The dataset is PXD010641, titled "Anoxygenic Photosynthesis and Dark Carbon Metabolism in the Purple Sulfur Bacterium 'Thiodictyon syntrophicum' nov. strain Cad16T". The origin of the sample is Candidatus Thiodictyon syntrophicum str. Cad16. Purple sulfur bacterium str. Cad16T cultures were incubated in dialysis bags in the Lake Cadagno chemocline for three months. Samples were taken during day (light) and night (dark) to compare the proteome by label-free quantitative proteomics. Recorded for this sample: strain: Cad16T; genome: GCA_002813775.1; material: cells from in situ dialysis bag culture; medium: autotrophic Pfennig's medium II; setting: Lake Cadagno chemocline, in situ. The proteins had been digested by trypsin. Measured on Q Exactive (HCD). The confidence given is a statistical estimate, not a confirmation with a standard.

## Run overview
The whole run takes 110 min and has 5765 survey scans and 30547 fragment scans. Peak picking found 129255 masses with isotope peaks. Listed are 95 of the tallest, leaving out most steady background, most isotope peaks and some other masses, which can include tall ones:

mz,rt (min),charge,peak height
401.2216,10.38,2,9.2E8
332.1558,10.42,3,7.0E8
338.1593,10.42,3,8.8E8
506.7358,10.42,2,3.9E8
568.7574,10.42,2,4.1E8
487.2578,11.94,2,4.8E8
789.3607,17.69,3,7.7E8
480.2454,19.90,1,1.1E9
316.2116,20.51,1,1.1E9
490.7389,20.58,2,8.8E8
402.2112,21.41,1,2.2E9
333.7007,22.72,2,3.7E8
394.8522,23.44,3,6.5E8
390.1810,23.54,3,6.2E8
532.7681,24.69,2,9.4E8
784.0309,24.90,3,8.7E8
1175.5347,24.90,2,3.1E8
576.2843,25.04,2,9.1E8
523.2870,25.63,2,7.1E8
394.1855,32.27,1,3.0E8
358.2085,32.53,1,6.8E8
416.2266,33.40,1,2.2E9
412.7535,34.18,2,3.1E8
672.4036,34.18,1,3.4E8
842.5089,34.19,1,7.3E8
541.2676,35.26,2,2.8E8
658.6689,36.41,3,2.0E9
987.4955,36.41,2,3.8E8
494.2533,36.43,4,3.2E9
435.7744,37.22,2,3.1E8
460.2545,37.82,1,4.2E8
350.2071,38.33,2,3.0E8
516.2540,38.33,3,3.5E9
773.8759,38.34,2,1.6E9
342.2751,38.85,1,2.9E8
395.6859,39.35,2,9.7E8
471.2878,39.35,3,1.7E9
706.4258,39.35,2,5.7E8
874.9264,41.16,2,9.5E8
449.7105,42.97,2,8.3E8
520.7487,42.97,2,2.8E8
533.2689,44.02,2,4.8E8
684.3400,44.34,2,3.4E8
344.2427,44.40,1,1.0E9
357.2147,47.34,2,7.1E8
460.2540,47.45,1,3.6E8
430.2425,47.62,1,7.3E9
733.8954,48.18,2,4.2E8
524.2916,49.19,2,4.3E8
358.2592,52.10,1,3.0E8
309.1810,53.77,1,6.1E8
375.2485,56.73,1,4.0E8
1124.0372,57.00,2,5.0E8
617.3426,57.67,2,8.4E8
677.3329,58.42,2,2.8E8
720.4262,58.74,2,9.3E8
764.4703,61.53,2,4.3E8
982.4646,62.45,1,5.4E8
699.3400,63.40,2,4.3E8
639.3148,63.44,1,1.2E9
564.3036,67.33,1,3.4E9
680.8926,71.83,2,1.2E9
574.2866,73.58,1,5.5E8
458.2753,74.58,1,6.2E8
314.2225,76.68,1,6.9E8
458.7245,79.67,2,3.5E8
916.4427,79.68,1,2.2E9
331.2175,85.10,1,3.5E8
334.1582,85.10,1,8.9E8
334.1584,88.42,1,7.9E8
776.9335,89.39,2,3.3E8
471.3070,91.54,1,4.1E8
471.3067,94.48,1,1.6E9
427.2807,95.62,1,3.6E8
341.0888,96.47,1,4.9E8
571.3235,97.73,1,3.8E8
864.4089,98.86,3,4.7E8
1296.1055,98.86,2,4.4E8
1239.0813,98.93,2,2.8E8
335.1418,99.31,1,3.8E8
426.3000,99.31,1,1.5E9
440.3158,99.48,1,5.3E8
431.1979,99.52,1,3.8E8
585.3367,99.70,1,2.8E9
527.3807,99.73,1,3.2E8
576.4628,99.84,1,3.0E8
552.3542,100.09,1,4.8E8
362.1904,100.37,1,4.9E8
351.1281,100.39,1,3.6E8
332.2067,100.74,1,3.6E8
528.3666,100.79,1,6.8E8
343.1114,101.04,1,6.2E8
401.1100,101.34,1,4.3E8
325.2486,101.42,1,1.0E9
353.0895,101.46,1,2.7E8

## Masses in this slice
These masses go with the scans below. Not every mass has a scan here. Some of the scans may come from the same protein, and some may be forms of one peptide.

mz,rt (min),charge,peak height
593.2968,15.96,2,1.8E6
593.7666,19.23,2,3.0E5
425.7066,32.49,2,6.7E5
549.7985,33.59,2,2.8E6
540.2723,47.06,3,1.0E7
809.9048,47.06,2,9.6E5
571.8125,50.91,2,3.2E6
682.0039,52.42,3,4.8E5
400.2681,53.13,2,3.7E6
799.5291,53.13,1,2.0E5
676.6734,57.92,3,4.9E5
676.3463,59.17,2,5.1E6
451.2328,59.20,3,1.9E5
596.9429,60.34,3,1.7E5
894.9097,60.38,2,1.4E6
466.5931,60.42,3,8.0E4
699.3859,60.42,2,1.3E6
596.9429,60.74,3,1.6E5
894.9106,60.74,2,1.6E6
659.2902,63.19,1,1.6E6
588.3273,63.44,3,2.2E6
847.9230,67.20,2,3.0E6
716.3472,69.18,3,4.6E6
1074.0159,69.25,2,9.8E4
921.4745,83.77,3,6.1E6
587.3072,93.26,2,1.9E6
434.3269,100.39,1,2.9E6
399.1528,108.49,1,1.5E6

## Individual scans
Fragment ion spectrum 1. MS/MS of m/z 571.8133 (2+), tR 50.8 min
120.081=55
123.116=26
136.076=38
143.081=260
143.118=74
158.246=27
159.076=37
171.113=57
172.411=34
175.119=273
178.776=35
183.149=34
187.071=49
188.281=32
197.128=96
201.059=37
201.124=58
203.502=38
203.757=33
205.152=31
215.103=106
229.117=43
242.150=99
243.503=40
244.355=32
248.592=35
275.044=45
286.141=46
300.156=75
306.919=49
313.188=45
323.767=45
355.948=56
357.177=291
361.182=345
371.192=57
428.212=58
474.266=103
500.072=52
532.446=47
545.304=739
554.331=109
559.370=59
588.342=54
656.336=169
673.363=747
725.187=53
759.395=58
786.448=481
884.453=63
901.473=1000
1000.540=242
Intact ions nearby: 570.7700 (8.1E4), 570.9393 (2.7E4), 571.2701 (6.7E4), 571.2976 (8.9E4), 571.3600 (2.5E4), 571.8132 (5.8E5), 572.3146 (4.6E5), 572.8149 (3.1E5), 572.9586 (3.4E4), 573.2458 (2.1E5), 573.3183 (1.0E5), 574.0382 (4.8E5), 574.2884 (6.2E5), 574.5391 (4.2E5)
Identified fragments:
b2	143.081
int AV-CO	143.118
int GE-CO	159.076
int AV	171.113
y1	175.119
int GE	187.071
int DL-CO	201.124
int VD	215.103
int DL	229.117
b3	242.150
int AVD	286.141
int LGE	300.156
int LQA	313.188
b4	357.177
y3	361.182
int ALGE	371.192
int DLQA	428.212
y4	474.266
y5	545.304
y6-NH3	656.336
y6	673.363
y7	786.448
y8-NH3	884.453
y8	901.473
y9	1000.540
Sequences that fit:
1) AAVDLQALGER | 0.99

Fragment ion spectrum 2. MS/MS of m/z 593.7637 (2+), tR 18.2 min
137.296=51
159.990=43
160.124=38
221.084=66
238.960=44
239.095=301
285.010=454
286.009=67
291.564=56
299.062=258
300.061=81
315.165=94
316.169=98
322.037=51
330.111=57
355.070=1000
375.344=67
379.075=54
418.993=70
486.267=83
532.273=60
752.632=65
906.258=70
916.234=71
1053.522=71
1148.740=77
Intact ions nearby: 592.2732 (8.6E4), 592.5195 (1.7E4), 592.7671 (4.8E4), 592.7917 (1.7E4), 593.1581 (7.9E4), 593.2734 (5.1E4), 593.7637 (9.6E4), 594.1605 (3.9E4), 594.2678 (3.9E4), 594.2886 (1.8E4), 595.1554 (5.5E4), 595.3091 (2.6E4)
Identified fragments: -
Sequences that fit: no peptide assigned

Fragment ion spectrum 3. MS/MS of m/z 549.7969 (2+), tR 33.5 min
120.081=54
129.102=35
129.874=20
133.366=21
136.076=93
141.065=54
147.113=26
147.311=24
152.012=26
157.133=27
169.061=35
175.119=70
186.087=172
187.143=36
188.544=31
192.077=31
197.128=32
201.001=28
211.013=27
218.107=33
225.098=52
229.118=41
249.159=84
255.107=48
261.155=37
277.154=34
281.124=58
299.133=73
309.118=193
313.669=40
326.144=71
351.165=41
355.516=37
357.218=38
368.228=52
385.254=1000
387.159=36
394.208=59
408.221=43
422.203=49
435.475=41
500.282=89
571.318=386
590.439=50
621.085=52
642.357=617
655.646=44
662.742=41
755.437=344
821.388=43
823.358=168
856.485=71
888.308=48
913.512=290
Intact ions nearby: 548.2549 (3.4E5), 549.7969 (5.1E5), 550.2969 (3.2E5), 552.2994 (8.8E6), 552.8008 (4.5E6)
Identified fragments:
b2-NH3	169.061
y1	175.119
b2	186.087
b3-H2O	225.098
y5-H2O^2	277.154
b4-H2O	326.144
y3-NH3	368.228
y3	385.254
y4	500.282
y5	571.318
y6	642.357
y7	755.437
y8	856.485
y9	913.512
Sequences that fit:
1) ANGTLAADPIR | 0.99

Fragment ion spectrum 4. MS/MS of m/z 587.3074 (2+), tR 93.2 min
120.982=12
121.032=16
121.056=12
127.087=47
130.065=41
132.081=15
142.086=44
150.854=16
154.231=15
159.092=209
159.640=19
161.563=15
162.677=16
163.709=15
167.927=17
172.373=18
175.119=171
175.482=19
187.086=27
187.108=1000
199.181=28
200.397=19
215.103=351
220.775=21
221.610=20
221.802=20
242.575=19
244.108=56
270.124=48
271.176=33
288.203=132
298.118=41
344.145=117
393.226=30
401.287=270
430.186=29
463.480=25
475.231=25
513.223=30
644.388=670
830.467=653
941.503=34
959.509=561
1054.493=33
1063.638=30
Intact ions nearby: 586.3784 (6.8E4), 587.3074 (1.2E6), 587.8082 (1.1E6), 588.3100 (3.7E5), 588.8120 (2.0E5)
Identified fragments:
immonium W	159.092
y1	175.119
a2	187.108
b2	215.103
int WG	244.108
y2-NH3	271.176
y2	288.203
b3	344.145
y3	401.287
int WGW	430.186
y5	644.388
y6	830.467
y7-H2O	941.503
y7	959.509
Sequences that fit:
1) DVEWGWLIR | 0.99

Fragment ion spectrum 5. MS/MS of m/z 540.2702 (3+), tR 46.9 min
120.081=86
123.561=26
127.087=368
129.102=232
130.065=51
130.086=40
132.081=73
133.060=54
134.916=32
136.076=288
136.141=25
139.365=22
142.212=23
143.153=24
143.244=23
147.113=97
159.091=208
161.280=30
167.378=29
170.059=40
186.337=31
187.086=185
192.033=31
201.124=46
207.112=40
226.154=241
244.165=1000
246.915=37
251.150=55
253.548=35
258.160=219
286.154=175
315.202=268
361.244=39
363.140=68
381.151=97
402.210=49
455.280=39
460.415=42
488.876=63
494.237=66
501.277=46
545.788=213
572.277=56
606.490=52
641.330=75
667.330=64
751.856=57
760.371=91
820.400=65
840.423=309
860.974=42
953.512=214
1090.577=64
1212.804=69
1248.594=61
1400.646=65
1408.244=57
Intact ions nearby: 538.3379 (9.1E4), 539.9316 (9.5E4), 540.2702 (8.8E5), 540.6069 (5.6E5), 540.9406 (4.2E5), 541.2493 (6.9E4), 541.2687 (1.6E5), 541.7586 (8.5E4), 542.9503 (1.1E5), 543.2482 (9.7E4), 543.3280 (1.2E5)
Identified fragments:
y1-H2O	129.102
y1-NH3	130.086
immonium Y	136.076
y1	147.113
immonium W	159.091
y2-H2O	226.154
y2	244.165
int HL	251.150
a2	258.160
b2	286.154
y3	315.202
int NEH-H2O	363.140
int NEH	381.151
int NEHL	494.237
y9^2	545.788
y5	641.330
y11^2	667.330
y12-NH3^2	751.856
y12^2	760.371
y7	840.423
y8	953.512
Sequences that fit:
1) VWNEHLAQYYAPK | 0.99

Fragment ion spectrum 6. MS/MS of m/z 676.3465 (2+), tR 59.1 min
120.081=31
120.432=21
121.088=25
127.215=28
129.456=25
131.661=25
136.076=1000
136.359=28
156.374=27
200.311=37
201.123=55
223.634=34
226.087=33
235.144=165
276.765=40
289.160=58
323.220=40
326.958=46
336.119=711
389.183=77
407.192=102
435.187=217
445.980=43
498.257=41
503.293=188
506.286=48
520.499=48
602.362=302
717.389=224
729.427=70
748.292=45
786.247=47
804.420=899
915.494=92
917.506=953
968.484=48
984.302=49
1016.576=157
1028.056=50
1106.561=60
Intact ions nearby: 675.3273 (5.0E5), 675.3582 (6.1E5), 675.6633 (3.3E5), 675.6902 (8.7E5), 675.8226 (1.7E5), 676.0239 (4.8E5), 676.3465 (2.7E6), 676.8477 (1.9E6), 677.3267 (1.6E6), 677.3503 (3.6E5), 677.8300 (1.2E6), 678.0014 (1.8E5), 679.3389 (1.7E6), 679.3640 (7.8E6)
Identified fragments:
immonium Y	136.076
int IS	201.123
y2	289.160
b3	336.119
a4	407.192
b4	435.187
y4	503.293
y5	602.362
y6	717.389
y7	804.420
y8	917.506
y9	1016.576
Sequences that fit:
1) GDYVISDVTLNR | 0.99

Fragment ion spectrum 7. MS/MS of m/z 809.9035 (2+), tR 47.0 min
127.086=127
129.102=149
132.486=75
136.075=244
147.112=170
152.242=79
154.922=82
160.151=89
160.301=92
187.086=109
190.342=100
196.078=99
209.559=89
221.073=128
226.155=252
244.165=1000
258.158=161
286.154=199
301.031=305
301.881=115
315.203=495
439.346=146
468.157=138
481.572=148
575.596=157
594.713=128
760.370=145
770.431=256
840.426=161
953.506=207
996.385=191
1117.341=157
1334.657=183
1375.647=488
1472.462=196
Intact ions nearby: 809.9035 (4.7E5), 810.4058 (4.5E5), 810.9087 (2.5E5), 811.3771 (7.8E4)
The same neutral mass as scan 5, in a different charge state and at about the same time. The peaks in common include that scan's b2, y1, y2, y3, y7, y8 and y12^2.
Identified fragments:
y1-H2O	129.102
immonium Y	136.075
y1	147.112
y2-H2O	226.155
y2	244.165
a2	258.158
b2	286.154
y3	315.203
y12^2	760.370
y7	840.426
y8	953.506
b11	1375.647
Sequences that fit:
1) VWNEHLAQYYAPK | 0.99

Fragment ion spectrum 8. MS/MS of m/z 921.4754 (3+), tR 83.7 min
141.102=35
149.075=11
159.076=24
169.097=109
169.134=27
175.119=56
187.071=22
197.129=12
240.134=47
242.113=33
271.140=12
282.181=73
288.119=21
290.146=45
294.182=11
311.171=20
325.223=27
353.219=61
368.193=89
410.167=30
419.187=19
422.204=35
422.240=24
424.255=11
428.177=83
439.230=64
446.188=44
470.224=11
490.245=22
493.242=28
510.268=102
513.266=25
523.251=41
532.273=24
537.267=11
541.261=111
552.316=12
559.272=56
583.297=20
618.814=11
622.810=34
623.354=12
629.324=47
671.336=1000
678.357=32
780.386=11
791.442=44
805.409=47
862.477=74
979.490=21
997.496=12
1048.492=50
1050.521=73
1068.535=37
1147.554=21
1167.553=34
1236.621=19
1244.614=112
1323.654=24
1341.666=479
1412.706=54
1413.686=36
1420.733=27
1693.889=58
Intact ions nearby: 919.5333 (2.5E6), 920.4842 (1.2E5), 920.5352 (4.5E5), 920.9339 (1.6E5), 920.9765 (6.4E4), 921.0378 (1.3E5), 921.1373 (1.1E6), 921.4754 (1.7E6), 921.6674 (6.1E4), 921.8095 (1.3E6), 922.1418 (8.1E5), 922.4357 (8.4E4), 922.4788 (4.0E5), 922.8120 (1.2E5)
Identified fragments:
int PA-CO	141.102
a2	159.076
int PA	169.097
int PV-CO	169.134
y1	175.119
b2	187.071
int PV	197.129
int PAA	240.134
int AAQ	271.140
int LPA	282.181
b3	288.119
y2	290.146
int PPV	294.182
int AAPA	311.171
int LPAA	353.219
int PAAQ	368.193
y3	419.187
int PPVQ	422.240
b5-H2O	428.177
int PAAQA	439.230
b5	446.188
int PAAQAA	510.268
y4	532.273
int PPVQD	537.267
b6-H2O	541.261
b6	559.272
y11^2	622.810
y12^2	671.336
b9-H2O	780.386
y7	805.409
b11-H2O	979.490
b11	997.496
y9	1048.492
b12-H2O	1050.521
b12	1068.535
y10	1147.554
b14	1236.621
y11	1244.614
y12-H2O	1323.654
y12	1341.666
y13	1412.706
b16	1420.733
y16	1693.889
Sequences that fit:
1) DATGTLPAAQAAPALAPPVQDTTALEDR as its M+1 isotope | 0.99

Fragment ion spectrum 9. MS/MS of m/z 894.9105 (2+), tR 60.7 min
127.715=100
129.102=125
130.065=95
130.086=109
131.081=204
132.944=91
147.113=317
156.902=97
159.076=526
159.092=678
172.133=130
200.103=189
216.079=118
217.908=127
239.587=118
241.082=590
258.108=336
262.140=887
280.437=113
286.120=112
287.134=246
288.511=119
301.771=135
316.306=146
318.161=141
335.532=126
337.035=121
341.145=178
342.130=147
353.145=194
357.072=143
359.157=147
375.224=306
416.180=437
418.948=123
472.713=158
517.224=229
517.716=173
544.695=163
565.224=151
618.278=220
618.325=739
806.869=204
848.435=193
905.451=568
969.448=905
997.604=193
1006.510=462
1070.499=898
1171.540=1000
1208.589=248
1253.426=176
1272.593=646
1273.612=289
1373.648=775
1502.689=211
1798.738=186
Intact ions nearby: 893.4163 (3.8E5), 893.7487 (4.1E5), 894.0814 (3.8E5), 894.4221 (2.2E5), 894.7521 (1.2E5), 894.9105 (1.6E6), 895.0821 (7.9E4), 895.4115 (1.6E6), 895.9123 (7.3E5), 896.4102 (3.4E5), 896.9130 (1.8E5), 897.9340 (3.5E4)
Identified fragments:
y1-H2O	129.102
y1-NH3	130.086
a2	131.081
y1	147.113
b2	159.076
immonium W	159.092
int AQ	200.103
int QE	258.108
y2	262.140
b3	287.134
int QET-H2O	341.145
int QET	359.157
y3	375.224
b4	416.180
b5	517.224
b6	618.278
y5	618.325
y14-H2O^2	806.869
y7-CH4SO	848.435
y8-CH4SO	905.451
y8	969.448
y9	1070.499
y10	1171.540
y11-CH4SO	1208.589
y11	1272.593
y12	1373.648
y13	1502.689
Sequences that fit:
1) SAQETTTTGFM[Oxidation]GWIDK | 0.99

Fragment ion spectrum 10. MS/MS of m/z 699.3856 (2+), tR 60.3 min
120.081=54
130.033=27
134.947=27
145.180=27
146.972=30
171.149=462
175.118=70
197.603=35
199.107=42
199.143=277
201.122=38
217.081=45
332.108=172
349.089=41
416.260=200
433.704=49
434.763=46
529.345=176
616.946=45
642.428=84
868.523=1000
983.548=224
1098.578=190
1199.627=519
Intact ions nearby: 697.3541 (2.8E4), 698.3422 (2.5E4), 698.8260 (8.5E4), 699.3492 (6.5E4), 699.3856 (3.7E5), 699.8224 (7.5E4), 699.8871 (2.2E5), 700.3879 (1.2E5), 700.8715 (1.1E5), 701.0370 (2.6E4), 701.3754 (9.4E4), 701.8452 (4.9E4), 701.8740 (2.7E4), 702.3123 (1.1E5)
Identified fragments:
a2	171.149
y1	175.118
b2	199.143
int VT	201.122
int TD	217.081
int TDD	332.108
y4	416.260
y8^2	434.763
y5	529.345
y6	642.428
y8	868.523
y9	983.548
y10	1098.578
y11	1199.627
Sequences that fit:
1) VVTDDPELIAVAR | 0.99

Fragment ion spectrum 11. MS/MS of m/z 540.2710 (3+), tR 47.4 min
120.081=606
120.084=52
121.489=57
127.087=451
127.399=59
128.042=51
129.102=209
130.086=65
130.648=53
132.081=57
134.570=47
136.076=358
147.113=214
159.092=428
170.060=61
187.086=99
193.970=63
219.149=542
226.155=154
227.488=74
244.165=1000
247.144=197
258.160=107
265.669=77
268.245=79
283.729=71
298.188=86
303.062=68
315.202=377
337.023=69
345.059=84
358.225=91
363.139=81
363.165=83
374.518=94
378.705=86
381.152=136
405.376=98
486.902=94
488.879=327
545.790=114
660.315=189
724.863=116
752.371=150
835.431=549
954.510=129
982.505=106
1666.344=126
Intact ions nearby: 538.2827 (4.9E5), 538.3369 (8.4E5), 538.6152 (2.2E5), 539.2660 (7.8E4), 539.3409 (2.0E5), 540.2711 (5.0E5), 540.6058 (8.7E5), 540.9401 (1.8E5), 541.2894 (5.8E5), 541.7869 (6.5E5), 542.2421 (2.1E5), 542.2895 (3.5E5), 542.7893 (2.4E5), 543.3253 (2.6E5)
Same neutral mass as scan 7, in a different charge state and at about the same time. Shared peaks include that scan's y1, y2 and y3.
Identified fragments:
y1-H2O	129.102
y1-NH3	130.086
immonium Y	136.076
y1	147.113
immonium W	159.092
y2-H2O	226.155
y2	244.165
a2	258.160
y3	315.202
int NEH-H2O	363.139
int AQY	363.165
int NEH	381.152
y9^2	545.790
y6-NH3	752.371
Sequences that fit:
1) VWNEHLAQYYAPK | 0.90

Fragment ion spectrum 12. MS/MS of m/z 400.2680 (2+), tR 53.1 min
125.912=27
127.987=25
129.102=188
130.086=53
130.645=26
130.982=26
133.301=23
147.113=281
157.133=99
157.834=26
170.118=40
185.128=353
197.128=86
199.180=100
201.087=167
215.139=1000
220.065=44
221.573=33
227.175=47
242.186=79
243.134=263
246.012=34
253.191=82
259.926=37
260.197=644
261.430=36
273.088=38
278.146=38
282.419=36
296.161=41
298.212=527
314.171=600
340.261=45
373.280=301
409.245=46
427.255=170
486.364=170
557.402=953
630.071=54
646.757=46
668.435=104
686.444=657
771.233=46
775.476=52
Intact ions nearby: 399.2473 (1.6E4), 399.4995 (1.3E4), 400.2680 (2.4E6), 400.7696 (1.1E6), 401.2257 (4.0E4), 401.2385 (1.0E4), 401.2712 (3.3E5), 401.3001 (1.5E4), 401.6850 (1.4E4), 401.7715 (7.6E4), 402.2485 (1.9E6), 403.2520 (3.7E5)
Identified fragments:
y1-H2O	129.102
y1-NH3	130.086
y1	147.113
int AL-CO	157.133
int AL	185.128
int LL-CO	199.180
int EA	201.087
a2	215.139
int LL	227.175
y2-H2O	242.186
b2	243.134
y2	260.197
b3-H2O	296.161
int ALL	298.212
b3	314.171
int LLL	340.261
y3	373.280
b4-H2O	409.245
b4	427.255
y4	486.364
y5	557.402
y6-H2O	668.435
y6	686.444
Sequences that fit:
1) LEALLLK | 0.99

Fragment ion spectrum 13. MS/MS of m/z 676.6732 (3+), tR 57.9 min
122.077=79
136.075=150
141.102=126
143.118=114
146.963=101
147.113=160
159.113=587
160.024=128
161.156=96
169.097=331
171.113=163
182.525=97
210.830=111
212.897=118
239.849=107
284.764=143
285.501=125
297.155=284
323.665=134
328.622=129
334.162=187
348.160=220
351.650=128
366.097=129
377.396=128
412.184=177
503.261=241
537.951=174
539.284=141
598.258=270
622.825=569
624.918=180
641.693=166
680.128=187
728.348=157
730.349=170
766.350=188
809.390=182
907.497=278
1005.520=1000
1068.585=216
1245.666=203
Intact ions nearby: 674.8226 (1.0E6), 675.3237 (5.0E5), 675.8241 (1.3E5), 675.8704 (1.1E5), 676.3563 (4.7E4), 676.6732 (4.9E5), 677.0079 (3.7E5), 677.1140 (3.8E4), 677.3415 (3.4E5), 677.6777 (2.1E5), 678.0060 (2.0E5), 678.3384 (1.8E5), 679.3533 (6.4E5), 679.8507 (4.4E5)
Identified fragments:
immonium Y	136.075
y1	147.113
a2	159.113
b2-H2O	169.097
int PAQ	297.155
y5^2	323.665
int PAQD	412.184
y8^2	503.261
int PAQDW	598.258
y11^2	622.825
b7-H2O	766.350
y6	809.390
y8	1005.520
Sequences that fit:
1) SVPAQDWPAAPVYRPMDK | 0.90

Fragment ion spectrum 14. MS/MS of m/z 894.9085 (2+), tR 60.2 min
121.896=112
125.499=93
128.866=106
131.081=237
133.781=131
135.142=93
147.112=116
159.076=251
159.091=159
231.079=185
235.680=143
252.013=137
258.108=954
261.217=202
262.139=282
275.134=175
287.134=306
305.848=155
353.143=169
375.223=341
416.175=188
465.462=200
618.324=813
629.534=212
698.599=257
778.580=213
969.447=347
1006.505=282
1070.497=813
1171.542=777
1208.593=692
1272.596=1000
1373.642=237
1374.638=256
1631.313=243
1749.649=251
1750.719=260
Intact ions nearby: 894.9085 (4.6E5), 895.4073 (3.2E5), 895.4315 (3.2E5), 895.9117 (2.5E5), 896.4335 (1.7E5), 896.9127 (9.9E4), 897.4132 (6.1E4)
The same precursor as scan 9. Recurring here: scan 9's y2, y3, y5, y8, y9, y10, y11 and y12.
Identified fragments:
a2	131.081
y1	147.112
b2	159.076
immonium W	159.091
int QE	258.108
y2	262.139
b3	287.134
y3	375.223
b4	416.175
y5	618.324
y8	969.447
y9	1070.497
y10	1171.542
y11-CH4SO	1208.593
y11	1272.596
y12	1373.642
y12+i	1374.638
Sequences that fit:
1) SAQETTTTGFM[Oxidation]GWIDK | 0.99

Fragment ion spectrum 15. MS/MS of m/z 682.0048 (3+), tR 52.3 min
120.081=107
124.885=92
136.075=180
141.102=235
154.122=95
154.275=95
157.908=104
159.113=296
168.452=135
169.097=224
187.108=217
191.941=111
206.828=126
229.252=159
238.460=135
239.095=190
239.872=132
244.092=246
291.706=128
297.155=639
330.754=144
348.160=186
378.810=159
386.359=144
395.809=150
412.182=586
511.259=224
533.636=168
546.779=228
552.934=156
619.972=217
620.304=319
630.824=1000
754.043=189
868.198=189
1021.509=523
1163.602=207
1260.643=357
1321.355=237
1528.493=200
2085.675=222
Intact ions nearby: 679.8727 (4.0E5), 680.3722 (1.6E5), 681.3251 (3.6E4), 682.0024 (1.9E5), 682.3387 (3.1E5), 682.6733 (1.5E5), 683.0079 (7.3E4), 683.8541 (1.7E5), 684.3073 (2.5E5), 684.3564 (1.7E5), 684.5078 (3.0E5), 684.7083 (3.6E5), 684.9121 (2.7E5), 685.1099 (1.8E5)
Relative to scan 13, this peptide measures about 15.99 Da heavier. Shifted by that mass, divided by the ion's charge: that scan's y8 to 1021.509, y8^2 to 511.259, y11^2 to 630.824.
Identified fragments:
immonium Y	136.075
a2	159.113
b2-H2O	169.097
b2	187.108
int PAQ	297.155
int PAQD	412.182
y8^2	511.259
y9^2	546.779
y16^3	619.972
y16^3+i	620.304
y11^2	630.824
y8	1021.509
y10	1163.602
y11	1260.643
Sequences that fit:
1) SVPAQDWPAAPVYRPM[Oxidation]DK | 0.90

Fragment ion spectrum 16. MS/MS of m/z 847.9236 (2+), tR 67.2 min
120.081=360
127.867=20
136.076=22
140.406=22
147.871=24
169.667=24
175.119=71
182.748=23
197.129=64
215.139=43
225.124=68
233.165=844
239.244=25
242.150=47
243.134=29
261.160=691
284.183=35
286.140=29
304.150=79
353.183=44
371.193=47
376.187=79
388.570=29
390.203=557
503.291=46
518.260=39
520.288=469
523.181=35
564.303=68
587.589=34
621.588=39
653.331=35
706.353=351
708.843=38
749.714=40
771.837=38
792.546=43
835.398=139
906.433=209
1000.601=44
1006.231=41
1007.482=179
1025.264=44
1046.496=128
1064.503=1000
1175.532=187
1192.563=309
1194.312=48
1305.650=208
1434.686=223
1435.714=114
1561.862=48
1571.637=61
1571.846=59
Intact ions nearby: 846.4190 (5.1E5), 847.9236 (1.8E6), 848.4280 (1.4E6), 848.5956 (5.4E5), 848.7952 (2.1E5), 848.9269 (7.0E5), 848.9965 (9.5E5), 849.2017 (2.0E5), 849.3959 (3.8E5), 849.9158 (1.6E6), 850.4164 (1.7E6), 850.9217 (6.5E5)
Identified fragments:
immonium F	120.081
y1	175.119
int IE-CO	215.139
int IE-H2O	225.124
a2	233.165
int LQ	242.150
int IE	243.134
b2	261.160
int ELQ-H2O	353.183
int ELQ	371.193
b3	390.203
b4	503.291
y4	520.288
y12^2	653.331
y6	706.353
y13-H2O^2	708.843
y7	835.398
y8	906.433
y9	1007.482
y10	1064.503
y11-NH3	1175.532
y11	1192.563
y12	1305.650
y13	1434.686
Sequences that fit:
1) FIELQGTAEGEPFTR | 0.99

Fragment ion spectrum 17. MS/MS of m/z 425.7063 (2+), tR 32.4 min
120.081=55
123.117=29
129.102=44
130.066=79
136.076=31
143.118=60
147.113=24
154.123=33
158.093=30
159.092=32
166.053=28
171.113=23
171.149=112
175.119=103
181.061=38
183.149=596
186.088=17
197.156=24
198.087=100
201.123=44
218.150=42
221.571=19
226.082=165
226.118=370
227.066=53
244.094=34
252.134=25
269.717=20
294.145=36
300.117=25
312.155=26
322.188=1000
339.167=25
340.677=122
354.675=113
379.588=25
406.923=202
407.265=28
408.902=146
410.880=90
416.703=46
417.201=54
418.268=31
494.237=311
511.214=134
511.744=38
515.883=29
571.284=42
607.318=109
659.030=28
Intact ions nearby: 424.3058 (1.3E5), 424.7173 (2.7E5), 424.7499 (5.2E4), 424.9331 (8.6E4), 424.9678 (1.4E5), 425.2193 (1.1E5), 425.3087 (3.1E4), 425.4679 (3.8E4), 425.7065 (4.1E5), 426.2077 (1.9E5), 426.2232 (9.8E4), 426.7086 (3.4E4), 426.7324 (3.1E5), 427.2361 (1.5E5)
Identified fragments:
immonium F	120.081
int IG-CO	143.118
y1-NH3	158.093
int IG	171.113
y1	175.119
b2-H2O	226.082
b2-NH3	227.066
b2	244.094
y2	322.188
b3-H2O	339.167
precursor-H2O^2	416.703
y4	494.237
b5-H2O	511.214
y5	607.318
Sequences that fit:
1) QDIGDFR | 0.60

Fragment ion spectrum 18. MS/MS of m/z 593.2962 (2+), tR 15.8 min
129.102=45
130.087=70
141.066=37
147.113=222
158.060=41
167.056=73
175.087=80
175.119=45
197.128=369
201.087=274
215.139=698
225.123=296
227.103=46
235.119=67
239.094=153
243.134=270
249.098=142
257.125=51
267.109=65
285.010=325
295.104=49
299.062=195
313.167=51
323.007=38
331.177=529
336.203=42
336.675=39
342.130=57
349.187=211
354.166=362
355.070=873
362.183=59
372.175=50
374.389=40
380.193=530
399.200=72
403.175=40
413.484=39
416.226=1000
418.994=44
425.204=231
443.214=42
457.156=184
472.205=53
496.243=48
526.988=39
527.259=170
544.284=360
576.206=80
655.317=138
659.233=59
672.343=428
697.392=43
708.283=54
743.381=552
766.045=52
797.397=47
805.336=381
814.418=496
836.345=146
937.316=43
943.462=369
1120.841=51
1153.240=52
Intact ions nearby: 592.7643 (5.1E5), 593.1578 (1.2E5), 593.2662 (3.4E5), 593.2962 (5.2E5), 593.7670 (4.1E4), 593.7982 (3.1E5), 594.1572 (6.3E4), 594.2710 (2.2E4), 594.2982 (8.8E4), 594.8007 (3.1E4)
Identified fragments:
y1	175.119
int EA	201.087
a2	215.139
b2-H2O	225.123
b2	243.134
int QQ	257.125
y6^2	336.675
b3-H2O	354.166
b3	372.175
y4-NH3	399.200
y4	416.226
b4-H2O	425.204
b4	443.214
b5-H2O	496.243
y5-NH3	527.259
y5	544.284
y6-NH3	655.317
y6	672.343
y7	743.381
y8-NH3	797.397
y8	814.418
y9	943.462
Sequences that fit:
1) ELEAAQQPSGR | 0.99

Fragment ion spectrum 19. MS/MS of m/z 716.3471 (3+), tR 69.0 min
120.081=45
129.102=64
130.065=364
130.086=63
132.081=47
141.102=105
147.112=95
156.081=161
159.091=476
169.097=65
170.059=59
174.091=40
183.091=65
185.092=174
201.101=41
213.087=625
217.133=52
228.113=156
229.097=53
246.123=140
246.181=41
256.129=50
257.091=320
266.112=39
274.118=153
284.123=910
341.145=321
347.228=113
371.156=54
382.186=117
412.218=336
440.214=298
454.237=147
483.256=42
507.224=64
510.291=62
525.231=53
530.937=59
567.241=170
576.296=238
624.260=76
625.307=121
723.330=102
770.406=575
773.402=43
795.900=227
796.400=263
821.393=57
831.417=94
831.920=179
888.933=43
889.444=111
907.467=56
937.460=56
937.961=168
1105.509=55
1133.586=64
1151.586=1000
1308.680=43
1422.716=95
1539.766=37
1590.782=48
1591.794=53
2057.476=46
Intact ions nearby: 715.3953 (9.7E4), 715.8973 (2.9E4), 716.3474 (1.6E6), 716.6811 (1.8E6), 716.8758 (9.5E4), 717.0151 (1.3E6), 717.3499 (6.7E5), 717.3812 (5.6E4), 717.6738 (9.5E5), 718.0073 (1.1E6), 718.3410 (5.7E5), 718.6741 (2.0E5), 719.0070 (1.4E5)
Identified fragments:
immonium F	120.081
y1-H2O	129.102
y1-NH3	130.086
y1	147.112
immonium W	159.091
a2	246.123
y2	246.181
b2	274.118
int PDA	284.123
int PADG	341.145
y3	347.228
int SPDA	371.156
int PFH	382.186
int PADGV	440.214
y7^2	454.237
y4	510.291
int PYYT	525.231
int PDAPAD	567.241
y9^2	576.296
y17^3	625.307
y6	770.406
y14^2	795.900
y14^2+i	796.400
y15^2	831.417
y15^2+i	831.920
y16^2	888.933
y7	907.467
y17^2	937.460
y9	1151.586
y14	1590.782
y14+i	1591.794
Sequences that fit:
1) WSPDAPADGVPFHPYYTVK | 0.99

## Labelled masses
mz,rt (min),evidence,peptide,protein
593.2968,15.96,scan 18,ELEAAQQPSGR,Sulfur globule protein CV1 (A0A2K8UGC3)
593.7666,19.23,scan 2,unknown,-
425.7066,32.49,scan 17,QDIGDFR (uncertain),"YfhO family protein (A0A2K8UG36), if the peptide is right"
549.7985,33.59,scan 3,ANGTLAADPIR,rph
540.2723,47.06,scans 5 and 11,VWNEHLAQYYAPK,Cytochrome b (A0A2K8U7M7)
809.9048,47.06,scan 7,VWNEHLAQYYAPK,Cytochrome b (A0A2K8U7M7)
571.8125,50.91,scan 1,AAVDLQALGER,rph
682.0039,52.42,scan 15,SVPAQDWPAAPVYRPM[Oxidation]DK,Sulfur globule protein CV1 (A0A2K8UGC3)
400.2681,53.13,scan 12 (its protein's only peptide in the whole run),LEALLLK,Gas vesicle protein (A0A2K8U7J1) (rests on one peptide)
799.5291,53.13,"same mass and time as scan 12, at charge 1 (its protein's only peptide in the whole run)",LEALLLK,Gas vesicle protein (A0A2K8U7J1) (rests on one peptide)
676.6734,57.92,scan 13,SVPAQDWPAAPVYRPMDK,Sulfur globule protein CV1 (A0A2K8UGC3)
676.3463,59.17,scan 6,GDYVISDVTLNR,Cytochrome b (A0A2K8U7M7)
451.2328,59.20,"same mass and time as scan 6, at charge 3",GDYVISDVTLNR,Cytochrome b (A0A2K8U7M7)
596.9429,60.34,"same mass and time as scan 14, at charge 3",SAQETTTTGFM[Oxidation]GWIDK,Cytochrome b (A0A2K8U7M7)
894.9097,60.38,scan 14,SAQETTTTGFM[Oxidation]GWIDK,Cytochrome b (A0A2K8U7M7)
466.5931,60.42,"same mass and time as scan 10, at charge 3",VVTDDPELIAVAR,YfhO family protein (A0A2K8UG36)
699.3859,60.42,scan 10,VVTDDPELIAVAR,YfhO family protein (A0A2K8UG36)
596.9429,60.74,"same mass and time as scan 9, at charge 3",SAQETTTTGFM[Oxidation]GWIDK,Cytochrome b (A0A2K8U7M7)
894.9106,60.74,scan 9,SAQETTTTGFM[Oxidation]GWIDK,Cytochrome b (A0A2K8U7M7)
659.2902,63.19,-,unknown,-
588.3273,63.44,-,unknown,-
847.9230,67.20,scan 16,FIELQGTAEGEPFTR,rph
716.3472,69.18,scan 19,WSPDAPADGVPFHPYYTVK,Cytochrome b (A0A2K8U7M7)
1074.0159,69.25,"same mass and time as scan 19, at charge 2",WSPDAPADGVPFHPYYTVK,Cytochrome b (A0A2K8U7M7)
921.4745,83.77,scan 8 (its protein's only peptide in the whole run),DATGTLPAAQAAPALAPPVQDTTALEDR as its M+1 isotope,Gas vesicle protein (A0A2K8U7J1) (rests on one peptide)
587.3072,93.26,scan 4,DVEWGWLIR,Cytochrome b (A0A2K8U7M7)
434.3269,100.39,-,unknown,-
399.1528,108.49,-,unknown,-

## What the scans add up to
- Scans 1, 3 and 16: 3 peptides of Ribonuclease PH (rph, A0A2K8UE31, Candidatus Thiodictyon). These scans cover residues 100-110, 146-156 and 197-211 of its 238 residues.
- Scans 4, 5, 6, 7, 9, 11, 14 and 19: 5 peptides of Cytochrome b (THSYN_11675, A0A2K8U7M7, Candidatus Thiodictyon). These scans cover residues 2-17, 24-36, 83-91, 179-190 and 235-253 of its 417 residues.
- Scans 8 and 12: 2 peptides of Gas vesicle protein (THSYN_11780, A0A2K8U7J1, Candidatus Thiodictyon). These scans cover residues 80-107 and 111-117 of its 126 residues.
- Scans 13, 15 and 18: 2 peptides of Sulfur globule protein CV1 (THSYN_28710, A0A2K8UGC3, Candidatus Thiodictyon). These scans cover residues 132-160 of its 161 residues.